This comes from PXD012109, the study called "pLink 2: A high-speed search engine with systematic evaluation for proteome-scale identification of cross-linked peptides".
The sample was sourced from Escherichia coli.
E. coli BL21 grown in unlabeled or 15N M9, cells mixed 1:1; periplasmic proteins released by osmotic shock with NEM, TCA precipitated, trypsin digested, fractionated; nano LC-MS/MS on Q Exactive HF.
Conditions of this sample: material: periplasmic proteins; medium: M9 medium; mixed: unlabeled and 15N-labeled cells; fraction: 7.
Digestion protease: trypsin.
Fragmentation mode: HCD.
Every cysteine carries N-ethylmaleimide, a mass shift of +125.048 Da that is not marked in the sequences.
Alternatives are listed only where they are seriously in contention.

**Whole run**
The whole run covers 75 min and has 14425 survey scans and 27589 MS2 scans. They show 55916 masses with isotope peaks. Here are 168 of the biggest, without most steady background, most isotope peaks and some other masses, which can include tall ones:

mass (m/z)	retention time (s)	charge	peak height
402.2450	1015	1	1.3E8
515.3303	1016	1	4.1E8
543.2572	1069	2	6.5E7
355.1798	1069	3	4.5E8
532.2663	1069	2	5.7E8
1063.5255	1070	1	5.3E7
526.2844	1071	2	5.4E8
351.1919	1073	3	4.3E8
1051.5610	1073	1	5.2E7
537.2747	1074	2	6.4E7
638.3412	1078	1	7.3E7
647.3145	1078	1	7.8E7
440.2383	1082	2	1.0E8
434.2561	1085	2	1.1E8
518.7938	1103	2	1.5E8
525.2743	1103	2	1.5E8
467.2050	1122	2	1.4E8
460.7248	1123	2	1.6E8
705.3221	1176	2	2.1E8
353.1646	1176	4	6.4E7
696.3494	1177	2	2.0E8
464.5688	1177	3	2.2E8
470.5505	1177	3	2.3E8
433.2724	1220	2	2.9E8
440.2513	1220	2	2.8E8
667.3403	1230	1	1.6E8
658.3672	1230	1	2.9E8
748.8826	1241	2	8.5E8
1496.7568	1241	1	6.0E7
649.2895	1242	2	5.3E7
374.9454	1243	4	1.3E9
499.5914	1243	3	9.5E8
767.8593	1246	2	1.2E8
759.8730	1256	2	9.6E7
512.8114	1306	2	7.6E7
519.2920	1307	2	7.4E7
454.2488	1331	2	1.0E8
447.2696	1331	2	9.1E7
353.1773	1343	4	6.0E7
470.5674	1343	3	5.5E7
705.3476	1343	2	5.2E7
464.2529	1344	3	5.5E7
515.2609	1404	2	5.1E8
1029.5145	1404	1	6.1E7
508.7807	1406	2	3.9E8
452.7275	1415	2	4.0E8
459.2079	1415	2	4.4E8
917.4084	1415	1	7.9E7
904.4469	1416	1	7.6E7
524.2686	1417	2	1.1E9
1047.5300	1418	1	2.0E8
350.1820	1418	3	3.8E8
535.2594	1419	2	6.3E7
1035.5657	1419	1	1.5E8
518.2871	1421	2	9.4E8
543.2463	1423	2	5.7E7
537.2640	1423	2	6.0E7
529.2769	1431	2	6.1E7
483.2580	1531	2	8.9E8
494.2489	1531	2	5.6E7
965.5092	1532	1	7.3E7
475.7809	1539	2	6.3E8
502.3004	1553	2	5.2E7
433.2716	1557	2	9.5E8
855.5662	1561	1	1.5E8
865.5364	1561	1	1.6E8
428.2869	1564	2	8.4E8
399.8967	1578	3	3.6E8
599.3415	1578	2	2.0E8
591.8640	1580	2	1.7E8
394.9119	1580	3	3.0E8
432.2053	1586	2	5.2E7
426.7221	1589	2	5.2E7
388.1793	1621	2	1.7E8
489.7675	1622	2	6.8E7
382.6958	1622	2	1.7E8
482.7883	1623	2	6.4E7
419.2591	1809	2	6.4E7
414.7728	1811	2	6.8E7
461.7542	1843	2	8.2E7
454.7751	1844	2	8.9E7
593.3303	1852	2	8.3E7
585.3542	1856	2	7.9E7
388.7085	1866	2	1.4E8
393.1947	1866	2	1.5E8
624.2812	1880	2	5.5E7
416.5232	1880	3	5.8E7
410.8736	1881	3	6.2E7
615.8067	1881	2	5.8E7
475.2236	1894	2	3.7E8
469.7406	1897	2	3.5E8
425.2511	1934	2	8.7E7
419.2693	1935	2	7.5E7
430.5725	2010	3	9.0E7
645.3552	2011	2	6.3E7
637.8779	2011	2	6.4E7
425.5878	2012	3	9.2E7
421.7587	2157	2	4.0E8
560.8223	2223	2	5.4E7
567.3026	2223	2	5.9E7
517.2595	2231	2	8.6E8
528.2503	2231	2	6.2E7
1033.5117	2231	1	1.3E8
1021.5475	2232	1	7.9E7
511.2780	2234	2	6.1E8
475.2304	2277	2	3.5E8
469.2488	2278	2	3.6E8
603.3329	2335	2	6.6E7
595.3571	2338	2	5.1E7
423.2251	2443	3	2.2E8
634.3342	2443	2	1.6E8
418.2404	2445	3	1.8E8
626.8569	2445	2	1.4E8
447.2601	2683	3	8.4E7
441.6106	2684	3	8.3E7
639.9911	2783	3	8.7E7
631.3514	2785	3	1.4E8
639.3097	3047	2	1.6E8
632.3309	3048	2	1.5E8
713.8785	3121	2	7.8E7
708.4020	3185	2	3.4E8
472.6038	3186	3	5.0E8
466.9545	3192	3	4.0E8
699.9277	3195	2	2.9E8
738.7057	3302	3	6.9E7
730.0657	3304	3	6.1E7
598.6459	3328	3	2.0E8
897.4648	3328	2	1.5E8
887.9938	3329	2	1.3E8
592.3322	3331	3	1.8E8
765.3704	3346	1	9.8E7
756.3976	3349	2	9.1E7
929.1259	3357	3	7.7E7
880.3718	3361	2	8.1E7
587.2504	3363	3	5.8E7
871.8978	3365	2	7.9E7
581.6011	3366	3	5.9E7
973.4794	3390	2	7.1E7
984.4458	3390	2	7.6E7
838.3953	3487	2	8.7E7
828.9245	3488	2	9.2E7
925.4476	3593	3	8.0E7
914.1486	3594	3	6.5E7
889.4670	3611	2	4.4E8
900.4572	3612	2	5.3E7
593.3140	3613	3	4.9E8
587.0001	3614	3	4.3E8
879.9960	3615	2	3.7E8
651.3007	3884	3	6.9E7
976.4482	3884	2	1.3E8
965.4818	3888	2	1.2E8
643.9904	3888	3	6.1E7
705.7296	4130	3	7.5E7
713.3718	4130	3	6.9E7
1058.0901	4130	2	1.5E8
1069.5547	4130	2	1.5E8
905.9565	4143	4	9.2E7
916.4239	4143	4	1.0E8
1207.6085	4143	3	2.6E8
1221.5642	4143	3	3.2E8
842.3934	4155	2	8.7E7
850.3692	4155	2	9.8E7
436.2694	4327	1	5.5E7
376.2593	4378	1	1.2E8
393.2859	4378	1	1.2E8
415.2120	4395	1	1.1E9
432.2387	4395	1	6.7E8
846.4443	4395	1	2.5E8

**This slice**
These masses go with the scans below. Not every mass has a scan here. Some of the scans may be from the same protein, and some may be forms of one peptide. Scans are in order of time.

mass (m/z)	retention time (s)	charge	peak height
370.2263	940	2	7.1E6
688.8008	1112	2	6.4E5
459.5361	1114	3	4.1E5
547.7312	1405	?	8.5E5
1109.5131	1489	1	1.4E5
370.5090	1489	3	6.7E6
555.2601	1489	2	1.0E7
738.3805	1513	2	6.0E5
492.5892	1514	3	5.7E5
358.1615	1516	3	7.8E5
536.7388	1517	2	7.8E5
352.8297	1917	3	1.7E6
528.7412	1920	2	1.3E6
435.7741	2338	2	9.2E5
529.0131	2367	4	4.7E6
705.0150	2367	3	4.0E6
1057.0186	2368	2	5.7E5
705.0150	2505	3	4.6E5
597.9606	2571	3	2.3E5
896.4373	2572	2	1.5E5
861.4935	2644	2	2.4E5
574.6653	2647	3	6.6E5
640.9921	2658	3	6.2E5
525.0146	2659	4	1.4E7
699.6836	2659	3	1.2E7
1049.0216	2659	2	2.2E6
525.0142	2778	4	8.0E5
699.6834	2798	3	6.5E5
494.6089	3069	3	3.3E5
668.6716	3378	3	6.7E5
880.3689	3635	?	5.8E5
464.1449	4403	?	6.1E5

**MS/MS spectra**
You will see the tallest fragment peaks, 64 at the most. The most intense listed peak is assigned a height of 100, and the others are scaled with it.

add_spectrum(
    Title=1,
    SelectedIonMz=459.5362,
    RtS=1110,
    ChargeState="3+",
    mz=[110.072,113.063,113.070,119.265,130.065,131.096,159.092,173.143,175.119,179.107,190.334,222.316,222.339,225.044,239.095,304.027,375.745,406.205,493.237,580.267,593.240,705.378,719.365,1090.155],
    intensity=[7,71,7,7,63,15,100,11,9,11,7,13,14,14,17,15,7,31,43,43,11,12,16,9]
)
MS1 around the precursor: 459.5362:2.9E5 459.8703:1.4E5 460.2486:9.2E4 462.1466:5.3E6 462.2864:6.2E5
Assignment: QHGSGSGWSSSSGR
Reliability: fairly confident
Protein: Hornerin (HRNR, Q86YZ3, Homo sapiens), a common contaminant
Peak identities: immonium H 110.072, immonium W 159.092, y1 175.119, y4 406.205, y5 493.237, y6 580.267, b7-H2O 593.240

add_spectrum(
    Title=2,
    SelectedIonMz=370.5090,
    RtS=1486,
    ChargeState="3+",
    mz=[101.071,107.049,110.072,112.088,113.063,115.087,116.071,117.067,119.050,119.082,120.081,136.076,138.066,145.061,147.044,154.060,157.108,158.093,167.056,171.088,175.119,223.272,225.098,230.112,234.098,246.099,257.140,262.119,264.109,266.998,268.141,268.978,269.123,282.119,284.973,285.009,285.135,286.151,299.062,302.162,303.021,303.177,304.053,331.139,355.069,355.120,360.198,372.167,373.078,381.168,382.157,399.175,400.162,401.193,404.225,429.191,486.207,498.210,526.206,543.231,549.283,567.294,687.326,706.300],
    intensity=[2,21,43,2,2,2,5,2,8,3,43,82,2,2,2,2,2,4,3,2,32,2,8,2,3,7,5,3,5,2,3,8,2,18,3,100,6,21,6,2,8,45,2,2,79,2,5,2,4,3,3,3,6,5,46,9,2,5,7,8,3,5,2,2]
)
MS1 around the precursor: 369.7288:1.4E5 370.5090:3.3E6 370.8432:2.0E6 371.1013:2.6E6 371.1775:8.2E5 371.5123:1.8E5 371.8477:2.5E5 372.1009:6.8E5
Assignment: GSHFNYTQR
Reliability: confident
Protein: Kdo(2)-lipid A phosphoethanolamine 7''-transferase (eptB, P37661)
Peak identities: immonium Q 101.071, immonium H 110.072, immonium R-NH3 112.088, a2 117.067, immonium F 120.081, immonium Y 136.076, b2 145.061, y1-H2O 157.108, y1-NH3 158.093, y1 175.119, internal SH 225.098, internal TQ 230.112, internal HF-CO 257.140, internal FN 262.119, b3-H2O 264.109, b3 282.119, internal HF 285.135, y2-NH3 286.151, y2 303.177, internal SHF 372.167, internal HFN 399.175, a4 401.193, y3 404.225, b4 429.191, internal SHFN 486.207, b5-NH3 526.206, b5 543.231, y4-H2O 549.283, y4 567.294, b6 706.300

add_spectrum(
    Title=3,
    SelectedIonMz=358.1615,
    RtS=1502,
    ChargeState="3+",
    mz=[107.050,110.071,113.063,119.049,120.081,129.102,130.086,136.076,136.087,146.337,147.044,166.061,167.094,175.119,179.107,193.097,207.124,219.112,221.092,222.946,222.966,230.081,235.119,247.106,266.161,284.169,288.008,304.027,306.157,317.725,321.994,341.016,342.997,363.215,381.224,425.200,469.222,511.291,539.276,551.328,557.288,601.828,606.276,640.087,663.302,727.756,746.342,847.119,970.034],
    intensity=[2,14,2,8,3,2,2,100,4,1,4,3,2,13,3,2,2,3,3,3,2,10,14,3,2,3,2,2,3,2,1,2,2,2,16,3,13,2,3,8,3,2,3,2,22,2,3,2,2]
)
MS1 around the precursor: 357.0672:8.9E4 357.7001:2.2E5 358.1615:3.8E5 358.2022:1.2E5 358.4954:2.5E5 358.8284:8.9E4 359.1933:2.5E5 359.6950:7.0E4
Assignment: VYM(ox)GHYMR
Reliability: fairly confident
Protein: Glucose-1-phosphatase (agp, P19926)
Peak identities: immonium H 110.071, immonium Y 136.076, y1 175.119, y3 2+ 235.119, y2 306.157, y3 469.222, y4 606.276, y5 663.302, y6-CH4SO 746.342

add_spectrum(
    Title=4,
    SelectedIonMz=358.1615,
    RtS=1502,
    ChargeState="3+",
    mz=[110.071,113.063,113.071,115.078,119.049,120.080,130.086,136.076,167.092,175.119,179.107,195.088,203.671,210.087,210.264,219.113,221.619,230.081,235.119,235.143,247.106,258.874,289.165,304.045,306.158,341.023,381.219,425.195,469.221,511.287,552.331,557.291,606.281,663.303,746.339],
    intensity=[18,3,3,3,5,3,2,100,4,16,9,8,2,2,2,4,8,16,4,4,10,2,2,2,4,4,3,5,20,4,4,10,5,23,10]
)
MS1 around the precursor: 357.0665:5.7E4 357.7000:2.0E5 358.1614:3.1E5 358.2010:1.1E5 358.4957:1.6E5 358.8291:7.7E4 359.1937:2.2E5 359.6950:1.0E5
The same precursor as scan 3 and at about the same time. Recurring here: scan 3's y1, y2, y3, y3 2+, y4 and y5.
Assignment: VYM(ox)GHYMR
Reliability: confident
Protein: Glucose-1-phosphatase (agp, P19926)
Peak identities: immonium H 110.071, immonium Y 136.076, internal GH-CO 167.092, y1 175.119, internal GH 195.088, y3 2+ 235.119, a2 235.143, y2 306.158, y3 469.221, y4 606.281, y5 663.303, y6-CH4SO 746.339

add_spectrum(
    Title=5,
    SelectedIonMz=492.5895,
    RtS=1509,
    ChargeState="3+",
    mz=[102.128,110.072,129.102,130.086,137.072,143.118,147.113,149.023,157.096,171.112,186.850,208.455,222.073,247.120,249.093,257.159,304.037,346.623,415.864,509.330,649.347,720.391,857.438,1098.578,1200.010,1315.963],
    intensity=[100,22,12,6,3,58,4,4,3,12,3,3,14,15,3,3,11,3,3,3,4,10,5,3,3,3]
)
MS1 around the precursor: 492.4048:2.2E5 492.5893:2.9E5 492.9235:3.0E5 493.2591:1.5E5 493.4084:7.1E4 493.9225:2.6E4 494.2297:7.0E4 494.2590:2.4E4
Assignment: GLM(ox)TTVHATTATQK
Reliability: fairly confident
Protein: Glyceraldehyde-3-phosphate dehydrogenase A (gapA, P0A9B4)
Peak identities: immonium H 110.072, y1-H2O 129.102, y1-NH3 130.086, a2 143.118, y1 147.113, b2 171.112, y2-H2O 257.159, y6 649.347, y7 720.391, y8 857.438

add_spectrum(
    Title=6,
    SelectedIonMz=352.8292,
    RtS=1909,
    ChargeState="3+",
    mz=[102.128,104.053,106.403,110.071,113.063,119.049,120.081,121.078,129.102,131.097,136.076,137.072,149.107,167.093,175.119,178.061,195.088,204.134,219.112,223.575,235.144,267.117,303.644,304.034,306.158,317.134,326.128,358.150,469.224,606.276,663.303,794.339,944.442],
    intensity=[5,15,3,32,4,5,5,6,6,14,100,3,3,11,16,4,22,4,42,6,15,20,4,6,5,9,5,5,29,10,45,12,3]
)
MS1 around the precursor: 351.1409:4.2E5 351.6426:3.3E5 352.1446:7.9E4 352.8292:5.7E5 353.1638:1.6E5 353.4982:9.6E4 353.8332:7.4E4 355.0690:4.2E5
Relative to scan 3, the neutral mass is about 16.00 Da lighter. Shared peaks include that scan's y1, y2, y3, y4 and y5.
Assignment: VYMGHYMR
Reliability: confident
Protein: Glucose-1-phosphatase (agp, P19926)
Peak identities: immonium M 104.053, immonium H 110.071, immonium Y 136.076, internal GH-CO 167.093, y1 175.119, internal GH 195.088, a2 235.144, y4 2+ 303.644, y2 306.158, internal MGH 326.128, internal GHY 358.150, y3 469.224, y4 606.276, y5 663.303, y6 794.339

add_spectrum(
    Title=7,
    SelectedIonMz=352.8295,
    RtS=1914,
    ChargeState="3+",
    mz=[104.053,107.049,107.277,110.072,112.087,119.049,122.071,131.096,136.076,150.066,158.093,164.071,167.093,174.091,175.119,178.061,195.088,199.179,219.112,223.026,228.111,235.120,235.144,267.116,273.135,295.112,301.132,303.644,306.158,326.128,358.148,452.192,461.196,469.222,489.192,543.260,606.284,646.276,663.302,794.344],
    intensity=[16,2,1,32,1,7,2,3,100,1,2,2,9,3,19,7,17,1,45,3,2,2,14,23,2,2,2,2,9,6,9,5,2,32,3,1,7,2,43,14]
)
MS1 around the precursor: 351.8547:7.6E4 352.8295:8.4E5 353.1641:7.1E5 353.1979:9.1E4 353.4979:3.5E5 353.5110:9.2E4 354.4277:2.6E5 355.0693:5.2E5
The same precursor as scan 6 and at about the same time. Recurring here: that scan's y1, y2, y3, y4, y4 2+, y5 and y6.
Assignment: VYMGHYMR
Reliability: confident
Protein: Glucose-1-phosphatase (agp, P19926)
Peak identities: immonium M 104.053, immonium H 110.072, immonium R-NH3 112.087, immonium Y 136.076, y1-NH3 158.093, internal GH-CO 167.093, y1 175.119, internal GH 195.088, a2 235.144, internal YM-CO 267.116, internal YM 295.112, y4 2+ 303.644, y2 306.158, internal MGH 326.128, internal GHY 358.148, y3-NH3 452.192, y3 469.222, internal YMGH 489.192, y4 606.284, y5-NH3 646.276, y5 663.302, y6 794.344

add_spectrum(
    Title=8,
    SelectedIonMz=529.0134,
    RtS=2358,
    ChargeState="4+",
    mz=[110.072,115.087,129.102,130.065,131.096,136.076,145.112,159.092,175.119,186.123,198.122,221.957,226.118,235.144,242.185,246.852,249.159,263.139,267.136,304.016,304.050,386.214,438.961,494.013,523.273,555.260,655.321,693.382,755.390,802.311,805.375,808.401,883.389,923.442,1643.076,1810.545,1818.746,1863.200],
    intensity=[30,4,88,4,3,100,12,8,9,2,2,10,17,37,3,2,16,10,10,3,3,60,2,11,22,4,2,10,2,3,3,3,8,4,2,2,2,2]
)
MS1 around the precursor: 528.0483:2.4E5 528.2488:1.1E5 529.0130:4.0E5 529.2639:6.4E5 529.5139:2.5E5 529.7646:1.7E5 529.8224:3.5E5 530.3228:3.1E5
Assignment: VYLKPQWM(ox)QDDGIHPNR
Reliability: fairly confident
Could also be: VYLKPQW(ox)MQDDGIHPNR - doubtful
Same sequence; the site is what is uncertain.
Protein: Thioesterase 1/protease 1/lysophospholipase L1 (tesA, P0ADA1)
Peak identities (first sequence): immonium H 110.072, immonium Y 136.076, immonium W 159.092, y1 175.119, internal PQ 226.118, a2 235.144, internal LK 242.185, b2 263.139, y3 386.214, y4 523.273, y6 693.382, y13 2+ 805.375, y7 808.401, y8 923.442

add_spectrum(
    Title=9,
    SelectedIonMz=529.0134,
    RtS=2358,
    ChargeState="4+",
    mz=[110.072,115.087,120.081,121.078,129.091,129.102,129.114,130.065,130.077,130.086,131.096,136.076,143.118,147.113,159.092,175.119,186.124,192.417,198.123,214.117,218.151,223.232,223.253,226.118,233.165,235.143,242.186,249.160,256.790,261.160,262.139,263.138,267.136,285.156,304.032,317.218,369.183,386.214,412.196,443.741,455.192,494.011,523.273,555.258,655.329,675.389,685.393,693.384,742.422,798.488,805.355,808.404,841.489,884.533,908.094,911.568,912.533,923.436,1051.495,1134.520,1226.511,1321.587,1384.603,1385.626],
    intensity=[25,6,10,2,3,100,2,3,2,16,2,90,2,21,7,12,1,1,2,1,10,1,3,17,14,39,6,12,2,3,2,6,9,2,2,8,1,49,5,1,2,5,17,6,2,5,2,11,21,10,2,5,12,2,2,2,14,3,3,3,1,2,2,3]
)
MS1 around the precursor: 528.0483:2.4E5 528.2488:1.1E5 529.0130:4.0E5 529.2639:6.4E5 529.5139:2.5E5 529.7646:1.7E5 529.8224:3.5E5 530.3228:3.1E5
The same precursor as scan 8 and at about the same time. The peaks in common include that scan's b2, y1, y3, y4, y6, y7 and y8.
Assignment: VYLKPQWM(ox)QDDGIHPNR
Reliability: fairly confident
Could also be: VYLKPQW(ox)MQDDGIHPNR - doubtful
Same sequence; the site is what is uncertain.
Protein: Thioesterase 1/protease 1/lysophospholipase L1 (tesA, P0ADA1)
Peak identities (first sequence): immonium H 110.072, immonium R 129.114, immonium Y 136.076, immonium W 159.092, y1 175.119, internal PQ-CO 198.123, internal PQ 226.118, a2 235.143, internal LK 242.186, y4 2+ 262.139, b2 263.138, y3-NH3 369.183, y3 386.214, internal PQW 412.196, y4 523.273, y6 693.384, y13 2+ 805.355, y7 808.404, y8 923.436, y9 1051.495, y10-CH4SO 1134.520, y11 1384.603

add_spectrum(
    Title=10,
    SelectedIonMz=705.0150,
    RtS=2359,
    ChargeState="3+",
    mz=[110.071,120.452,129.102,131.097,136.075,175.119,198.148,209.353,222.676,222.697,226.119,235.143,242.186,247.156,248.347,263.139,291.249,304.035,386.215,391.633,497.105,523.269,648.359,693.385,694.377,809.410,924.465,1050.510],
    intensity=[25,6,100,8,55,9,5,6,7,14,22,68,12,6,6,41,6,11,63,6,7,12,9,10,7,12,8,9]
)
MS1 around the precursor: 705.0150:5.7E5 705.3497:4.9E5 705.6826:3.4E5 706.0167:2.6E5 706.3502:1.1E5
The same neutral mass as scan 8, in a different charge state and at about the same time. Shared peaks include that scan's b2, y1, y3, y4 and y6.
Assignment: VYLKPQWM(ox)QDDGIHPNR
Reliability: leaning
Protein: Thioesterase 1/protease 1/lysophospholipase L1 (tesA, P0ADA1), if the peptide is right
Peak identities: immonium H 110.071, immonium Y 136.075, y1 175.119, internal PQ 226.119, a2 235.143, internal LK 242.186, b2 263.139, y3 386.215, y4 523.269, y6 693.385

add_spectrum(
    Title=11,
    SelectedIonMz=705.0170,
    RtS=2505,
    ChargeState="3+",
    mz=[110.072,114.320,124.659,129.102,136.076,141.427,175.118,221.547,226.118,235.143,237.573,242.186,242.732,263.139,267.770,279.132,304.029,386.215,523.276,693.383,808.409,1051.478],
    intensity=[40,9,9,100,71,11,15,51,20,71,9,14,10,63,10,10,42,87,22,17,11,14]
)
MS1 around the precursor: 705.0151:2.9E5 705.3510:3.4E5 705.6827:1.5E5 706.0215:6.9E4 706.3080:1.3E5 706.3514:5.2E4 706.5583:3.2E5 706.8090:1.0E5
The same neutral mass as scan 8, at another charge, but 2 min later. The peaks in common include scan 8's b2, y1, y3, y4, y6 and y7.
Assignment: VYLKPQWM(ox)QDDGIHPNR
Reliability: leaning
Could also be: VYLKPQW(ox)MQDDGIHPNR - doubtful
Same sequence; the site is what is uncertain.
Protein: Thioesterase 1/protease 1/lysophospholipase L1 (tesA, P0ADA1)
Peak identities (first sequence): immonium H 110.072, immonium Y 136.076, y1 175.118, internal PQ 226.118, a2 235.143, internal LK 242.186, b2 263.139, y3 386.215, y4 523.276, y6 693.383, y7 808.409, y9 1051.478

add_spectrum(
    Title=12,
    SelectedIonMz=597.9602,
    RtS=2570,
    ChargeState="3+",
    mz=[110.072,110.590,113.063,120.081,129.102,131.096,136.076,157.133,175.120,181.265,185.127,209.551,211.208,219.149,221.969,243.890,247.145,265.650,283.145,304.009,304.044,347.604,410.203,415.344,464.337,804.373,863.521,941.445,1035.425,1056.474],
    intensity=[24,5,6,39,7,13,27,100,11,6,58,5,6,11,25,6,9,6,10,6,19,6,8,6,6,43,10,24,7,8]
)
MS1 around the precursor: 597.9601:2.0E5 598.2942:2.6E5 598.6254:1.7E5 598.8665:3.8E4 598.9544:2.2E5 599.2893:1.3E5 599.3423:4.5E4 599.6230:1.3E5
Assignment: AIVFYAADHGESINER
Reliability: fairly confident
Protein: Kdo(2)-lipid A phosphoethanolamine 7''-transferase (eptB, P37661)
Peak identities: immonium H 110.072, immonium F 120.081, immonium Y 136.076, a2 157.133, y1 175.120, b2 185.127, internal VF-CO 219.149, internal VF 247.145, y7 804.373, y8 941.445, y9 1056.474

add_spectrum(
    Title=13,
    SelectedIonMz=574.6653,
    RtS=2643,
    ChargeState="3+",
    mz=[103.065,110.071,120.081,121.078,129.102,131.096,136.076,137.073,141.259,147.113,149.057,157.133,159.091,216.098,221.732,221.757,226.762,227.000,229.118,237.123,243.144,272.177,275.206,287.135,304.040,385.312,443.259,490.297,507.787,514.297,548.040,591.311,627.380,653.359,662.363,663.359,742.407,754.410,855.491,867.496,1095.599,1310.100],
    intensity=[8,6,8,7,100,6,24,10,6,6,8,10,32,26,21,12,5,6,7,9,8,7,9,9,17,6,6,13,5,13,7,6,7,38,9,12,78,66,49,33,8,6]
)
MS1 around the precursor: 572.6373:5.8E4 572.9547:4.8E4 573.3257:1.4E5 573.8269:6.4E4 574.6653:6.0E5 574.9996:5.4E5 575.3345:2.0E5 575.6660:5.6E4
Assignment: KVSQALDILTYTNKK
Reliability: confident
Protein: Large ribosomal subunit protein uL22 (rplV, P61177)
Peak identities: y1-H2O 129.102, immonium Y 136.076, y1 147.113, internal SQ 216.098, internal LD 229.118, internal NK 243.144, y2 275.206, internal SQA 287.135, b4 443.259, y4 490.297, b5 514.297, b6 627.380, y5 653.359, b7 742.407, y6 754.410, b8 855.491, y7 867.496, y9 1095.599

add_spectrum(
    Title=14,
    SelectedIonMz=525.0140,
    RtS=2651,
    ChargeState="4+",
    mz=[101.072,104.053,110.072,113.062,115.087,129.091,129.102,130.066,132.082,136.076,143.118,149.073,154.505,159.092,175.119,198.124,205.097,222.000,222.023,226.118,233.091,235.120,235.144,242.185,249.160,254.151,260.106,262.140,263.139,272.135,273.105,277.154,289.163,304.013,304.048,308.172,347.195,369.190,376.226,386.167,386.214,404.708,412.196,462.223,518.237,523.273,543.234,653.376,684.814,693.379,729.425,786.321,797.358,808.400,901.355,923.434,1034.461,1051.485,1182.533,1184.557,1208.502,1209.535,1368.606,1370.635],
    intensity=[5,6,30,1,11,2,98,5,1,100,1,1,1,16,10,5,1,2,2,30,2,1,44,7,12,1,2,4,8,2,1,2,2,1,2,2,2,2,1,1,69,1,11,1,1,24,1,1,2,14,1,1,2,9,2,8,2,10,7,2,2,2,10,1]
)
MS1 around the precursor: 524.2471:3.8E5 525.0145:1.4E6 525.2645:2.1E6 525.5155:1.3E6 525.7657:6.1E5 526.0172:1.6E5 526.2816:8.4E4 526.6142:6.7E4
Against scan 8, this peptide measures about 16.00 Da lighter. The peaks in common include that scan's b2, y1, y3, y4, y6, y7 and y8.
Assignment: VYLKPQWMQDDGIHPNR
Reliability: confident
Protein: Thioesterase 1/protease 1/lysophospholipase L1 (tesA, P0ADA1)
Peak identities: immonium Q 101.072, immonium M 104.053, immonium H 110.072, immonium Y 136.076, immonium W 159.092, y1 175.119, internal PQ-CO 198.124, internal PQ 226.118, internal HP 235.120, a2 235.144, internal LK 242.185, internal YL-CO 249.160, internal MQ 260.106, y4 2+ 262.140, b2 263.139, y2-NH3 272.135, internal YL 277.154, y2 289.163, internal GIH 308.172, y6 2+ 347.195, y3-NH3 369.190, b3 376.226, y3 386.214, y7 2+ 404.708, internal PQW 412.196, y8 2+ 462.223, y4 523.273, y11 2+ 684.814, y6 693.379, b6 729.425, internal PQWMQD 786.321, y13 2+ 797.358, y7 808.400, y8 923.434, y9-NH3 1034.461, y9 1051.485, y10 1182.533, y11 1368.606

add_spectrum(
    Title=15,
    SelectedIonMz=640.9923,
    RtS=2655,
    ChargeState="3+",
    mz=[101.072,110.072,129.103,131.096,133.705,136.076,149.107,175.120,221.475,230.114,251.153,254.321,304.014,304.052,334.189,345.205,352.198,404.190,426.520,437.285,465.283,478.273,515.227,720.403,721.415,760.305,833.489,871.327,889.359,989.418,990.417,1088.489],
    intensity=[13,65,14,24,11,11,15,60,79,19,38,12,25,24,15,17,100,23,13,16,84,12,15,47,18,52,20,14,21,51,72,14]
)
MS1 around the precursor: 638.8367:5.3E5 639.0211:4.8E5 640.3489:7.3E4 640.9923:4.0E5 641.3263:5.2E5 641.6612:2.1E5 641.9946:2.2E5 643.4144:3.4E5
Assignment: ITHIPTGIVTQCQNDR
Reliability: confident
Protein: Peptide chain release factor 2 (prfB, P66024)
Peak identities: immonium Q 101.072, immonium H 110.072, y1 175.120, internal TQ 230.114, internal HI 251.153, b3-H2O 334.189, b3 352.198, y3 404.190, a4 437.285, b4 465.283, y4-NH3 515.227, b7 720.403, y5 760.305, b8 833.489, y7 989.418, y8 1088.489

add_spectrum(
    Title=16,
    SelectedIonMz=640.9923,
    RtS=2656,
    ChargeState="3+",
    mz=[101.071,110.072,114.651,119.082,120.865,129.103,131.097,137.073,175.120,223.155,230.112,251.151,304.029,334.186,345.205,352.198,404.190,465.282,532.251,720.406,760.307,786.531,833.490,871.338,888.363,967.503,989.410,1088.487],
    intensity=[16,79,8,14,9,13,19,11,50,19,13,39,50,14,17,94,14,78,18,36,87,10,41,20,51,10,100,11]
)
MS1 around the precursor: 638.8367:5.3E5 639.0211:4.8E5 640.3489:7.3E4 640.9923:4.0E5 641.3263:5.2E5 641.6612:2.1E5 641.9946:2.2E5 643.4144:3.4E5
The same precursor as scan 15 and at about the same time. Recurring here: scan 15's b4, b7, b8, y1, y3, y5, y7 and y8.
Assignment: ITHIPTGIVTQCQNDR
Reliability: confident
Protein: Peptide chain release factor 2 (prfB, P66024)
Peak identities: immonium Q 101.071, immonium H 110.072, y1 175.120, internal HI-CO 223.155, internal TQ 230.112, internal HI 251.151, b3-H2O 334.186, b3 352.198, y3 404.190, b4 465.282, y4 532.251, b7 720.406, y5 760.307, b8 833.490, y6-NH3 871.338, y6 888.363, y7 989.410, y8 1088.487

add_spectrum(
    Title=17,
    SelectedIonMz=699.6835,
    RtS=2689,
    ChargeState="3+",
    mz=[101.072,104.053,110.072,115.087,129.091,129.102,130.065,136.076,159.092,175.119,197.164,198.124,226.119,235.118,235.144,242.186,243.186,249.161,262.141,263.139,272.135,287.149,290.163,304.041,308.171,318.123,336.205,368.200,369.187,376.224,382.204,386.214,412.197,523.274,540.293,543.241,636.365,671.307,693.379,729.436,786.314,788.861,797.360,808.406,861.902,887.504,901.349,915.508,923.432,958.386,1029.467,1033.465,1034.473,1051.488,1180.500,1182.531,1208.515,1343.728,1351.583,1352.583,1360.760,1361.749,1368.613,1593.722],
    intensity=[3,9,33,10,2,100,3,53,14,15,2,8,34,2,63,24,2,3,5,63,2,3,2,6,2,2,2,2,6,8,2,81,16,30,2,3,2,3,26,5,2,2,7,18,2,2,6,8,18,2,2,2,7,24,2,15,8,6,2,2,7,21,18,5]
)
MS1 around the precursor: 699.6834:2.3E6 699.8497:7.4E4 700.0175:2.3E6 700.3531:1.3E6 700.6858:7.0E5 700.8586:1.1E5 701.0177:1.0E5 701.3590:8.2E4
Same neutral mass as scan 14, at another charge. Shared peaks include that scan's y4 2+, y6, y7, y8, y9, y10, y11 and y13 2+.
Assignment: VYLKPQWMQDDGIHPNR
Reliability: confident
Protein: Thioesterase 1/protease 1/lysophospholipase L1 (tesA, P0ADA1)
Peak identities: immonium Q 101.072, immonium M 104.053, immonium H 110.072, immonium Y 136.076, immonium W 159.092, y1 175.119, internal PQ-CO 198.124, internal PQ 226.119, internal HP 235.118, a2 235.144, internal LK 242.186, y4 2+ 262.141, b2 263.139, y2-NH3 272.135, internal GIH 308.171, y3-NH3 369.187, b3 376.224, y3 386.214, internal PQW 412.197, y4 523.274, internal KPQW 540.293, internal PQWM 543.241, y6 693.379, b6 729.436, y13 2+ 797.360, y7 808.406, b7 915.508, y8 923.432, y9-NH3 1034.473, y9 1051.488, y10 1182.531, y11-NH3 1351.583, y11-NH3 13C 1352.583, y11 1368.613, y13 1593.722

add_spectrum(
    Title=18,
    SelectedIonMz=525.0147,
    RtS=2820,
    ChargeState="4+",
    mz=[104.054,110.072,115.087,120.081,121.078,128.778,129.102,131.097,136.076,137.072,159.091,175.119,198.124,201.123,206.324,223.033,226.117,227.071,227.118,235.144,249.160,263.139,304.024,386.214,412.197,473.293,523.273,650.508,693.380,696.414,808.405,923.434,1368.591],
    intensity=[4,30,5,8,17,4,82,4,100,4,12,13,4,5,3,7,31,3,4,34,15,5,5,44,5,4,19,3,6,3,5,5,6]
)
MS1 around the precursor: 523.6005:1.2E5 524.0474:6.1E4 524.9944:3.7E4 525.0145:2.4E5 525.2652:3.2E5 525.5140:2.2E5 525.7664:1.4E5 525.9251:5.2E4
Same neutral mass as scan 17, at another charge, but 2 min later. The peaks in common include scan 17's b2, y1, y3, y4, y6, y7 and y8.
Assignment: VYLKPQWMQDDGIHPNR
Reliability: confident
Protein: Thioesterase 1/protease 1/lysophospholipase L1 (tesA, P0ADA1)
Peak identities: immonium M 104.054, immonium H 110.072, immonium Y 136.076, immonium W 159.091, y1 175.119, internal PQ-CO 198.124, internal PQ 226.117, a2 235.144, b2 263.139, y3 386.214, internal PQW 412.197, y4 523.273, y6 693.380, y7 808.405, y8 923.434

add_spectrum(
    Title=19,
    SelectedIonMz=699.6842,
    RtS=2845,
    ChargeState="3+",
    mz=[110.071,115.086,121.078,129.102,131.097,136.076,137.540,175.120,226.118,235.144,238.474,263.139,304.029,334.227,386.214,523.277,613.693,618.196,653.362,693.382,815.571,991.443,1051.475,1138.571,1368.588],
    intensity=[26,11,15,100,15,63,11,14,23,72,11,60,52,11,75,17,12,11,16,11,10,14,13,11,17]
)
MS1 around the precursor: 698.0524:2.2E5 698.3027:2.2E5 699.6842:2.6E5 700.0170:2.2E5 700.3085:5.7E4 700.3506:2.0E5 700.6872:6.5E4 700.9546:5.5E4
Same neutral mass as scan 18, in a different charge state and at about the same time. The peaks in common include scan 18's b2, y1, y3, y4 and y6.
Assignment: VYLKPQWMQDDGIHPNR
Reliability: fairly confident
Protein: Thioesterase 1/protease 1/lysophospholipase L1 (tesA, P0ADA1)
Peak identities: immonium H 110.071, immonium Y 136.076, y1 175.120, internal PQ 226.118, a2 235.144, b2 263.139, y3 386.214, y4 523.277, y6 693.382, y9 1051.475, y11 1368.588

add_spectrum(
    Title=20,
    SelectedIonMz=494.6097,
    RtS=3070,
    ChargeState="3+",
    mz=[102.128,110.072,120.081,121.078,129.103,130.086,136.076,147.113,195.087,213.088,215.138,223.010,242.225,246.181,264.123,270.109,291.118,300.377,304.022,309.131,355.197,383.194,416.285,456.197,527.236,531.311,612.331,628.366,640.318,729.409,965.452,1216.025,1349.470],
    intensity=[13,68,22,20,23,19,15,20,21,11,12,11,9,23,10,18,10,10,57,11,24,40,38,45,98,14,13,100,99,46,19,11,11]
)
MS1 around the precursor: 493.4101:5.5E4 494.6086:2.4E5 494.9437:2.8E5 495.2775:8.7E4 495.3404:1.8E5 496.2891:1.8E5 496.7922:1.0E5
Assignment: HGNFALLTPDGLVK
Reliability: confident
Protein: (S)-ureidoglycine aminohydrolase (allE, P75713)
Peak identities: immonium H 110.072, immonium F 120.081, y1-H2O 129.103, y1-NH3 130.086, y1 147.113, b2 195.087, internal PD 213.088, internal LT 215.138, y2 246.181, b5 2+ 264.123, internal PDG 270.109, b3-H2O 291.118, b3 309.131, internal PDGL 383.194, y4 416.285, b4 456.197, b5 527.236, y5 531.311, y6 628.366, b6 640.318, y7 729.409

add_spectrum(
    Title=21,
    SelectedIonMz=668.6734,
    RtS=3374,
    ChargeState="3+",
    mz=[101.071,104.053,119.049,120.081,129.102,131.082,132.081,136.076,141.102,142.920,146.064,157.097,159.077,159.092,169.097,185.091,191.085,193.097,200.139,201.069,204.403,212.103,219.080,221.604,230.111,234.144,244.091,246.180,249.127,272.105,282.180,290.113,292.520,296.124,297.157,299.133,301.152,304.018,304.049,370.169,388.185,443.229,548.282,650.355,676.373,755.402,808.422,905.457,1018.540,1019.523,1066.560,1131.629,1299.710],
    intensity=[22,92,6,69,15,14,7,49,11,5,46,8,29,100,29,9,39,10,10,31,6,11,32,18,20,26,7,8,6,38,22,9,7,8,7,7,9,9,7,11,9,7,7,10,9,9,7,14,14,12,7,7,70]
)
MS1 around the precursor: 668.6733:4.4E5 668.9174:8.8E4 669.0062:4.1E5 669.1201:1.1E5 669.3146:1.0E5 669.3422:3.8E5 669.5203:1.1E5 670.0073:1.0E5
Assignment: MSASAAWPALLNDKWQSK
Reliability: confident
Protein: Thioesterase 1/protease 1/lysophospholipase L1 (tesA, P0ADA1)
Peak identities: immonium Q 101.071, immonium M 104.053, y1-H2O 129.102, internal SA-CO 131.082, internal PA-CO 141.102, internal SA 159.077, immonium W 159.092, internal PA 169.097, a2 191.085, b2-H2O 201.069, internal ASA-H2O 212.103, b2 219.080, internal ASA 230.111, y2 234.144, b3-H2O 272.105, internal PAL 282.180, b3 290.113, internal ASAA 301.152, y4 548.282, y11 2+ 650.355, y5 676.373, y7 905.457, y8 1018.540, y9 1131.629, y11 1299.710

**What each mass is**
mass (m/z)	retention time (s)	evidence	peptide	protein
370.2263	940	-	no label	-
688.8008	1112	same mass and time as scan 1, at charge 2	QHGSGSGWSSSSGR	HRNR of Homo sapiens, a contaminant
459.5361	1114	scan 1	QHGSGSGWSSSSGR	HRNR of Homo sapiens, a contaminant
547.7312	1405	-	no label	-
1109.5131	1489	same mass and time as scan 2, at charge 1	GSHFNYTQR	eptB
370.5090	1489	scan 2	GSHFNYTQR	eptB
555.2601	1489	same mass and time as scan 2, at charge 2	GSHFNYTQR	eptB
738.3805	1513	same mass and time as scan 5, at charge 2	GLM(ox)TTVHATTATQK	gapA
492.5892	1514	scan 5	GLM(ox)TTVHATTATQK	gapA
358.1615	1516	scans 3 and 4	VYM(ox)GHYMR	agp
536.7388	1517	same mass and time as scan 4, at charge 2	VYM(ox)GHYMR	agp
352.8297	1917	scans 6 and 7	VYMGHYMR	agp
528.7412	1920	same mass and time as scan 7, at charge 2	VYMGHYMR	agp
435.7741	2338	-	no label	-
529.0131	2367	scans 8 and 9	VYLKPQWM(ox)QDDGIHPNR (site uncertain)	tesA
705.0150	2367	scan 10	VYLKPQWM(ox)QDDGIHPNR (uncertain)	tesA, if the peptide is right
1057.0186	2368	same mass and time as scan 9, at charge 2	VYLKPQWM(ox)QDDGIHPNR (site uncertain)	tesA
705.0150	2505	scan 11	VYLKPQWM(ox)QDDGIHPNR (site uncertain)	tesA
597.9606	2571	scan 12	AIVFYAADHGESINER	eptB
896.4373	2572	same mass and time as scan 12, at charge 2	AIVFYAADHGESINER	eptB
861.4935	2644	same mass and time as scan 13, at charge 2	KVSQALDILTYTNKK	rplV
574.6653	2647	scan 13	KVSQALDILTYTNKK	rplV
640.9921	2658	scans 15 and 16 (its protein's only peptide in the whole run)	ITHIPTGIVTQCQNDR	prfB (rests on one peptide)
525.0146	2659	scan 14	VYLKPQWMQDDGIHPNR	tesA
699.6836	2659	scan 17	VYLKPQWMQDDGIHPNR	tesA
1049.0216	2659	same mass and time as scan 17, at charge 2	VYLKPQWMQDDGIHPNR	tesA
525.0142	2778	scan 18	VYLKPQWMQDDGIHPNR	tesA
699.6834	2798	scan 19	VYLKPQWMQDDGIHPNR	tesA
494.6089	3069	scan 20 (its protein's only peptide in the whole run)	HGNFALLTPDGLVK	allE (rests on one peptide)
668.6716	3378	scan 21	MSASAAWPALLNDKWQSK	tesA
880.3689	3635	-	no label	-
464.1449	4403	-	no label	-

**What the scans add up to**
- Scans 2 and 12: 2 peptides of Kdo(2)-lipid A phosphoethanolamine 7''-transferase (eptB, P37661). These scans cover residues 398-406 and 457-472 of its 563 residues.
- Scans 8, 9, 11, 14, 17, 18, 19 and 21: 2 peptides of Thioesterase 1/protease 1/lysophospholipase L1 (tesA, P0ADA1). These scans cover residues 43-60 and 170-186 of its 208 residues. Scan 10 may belong here too.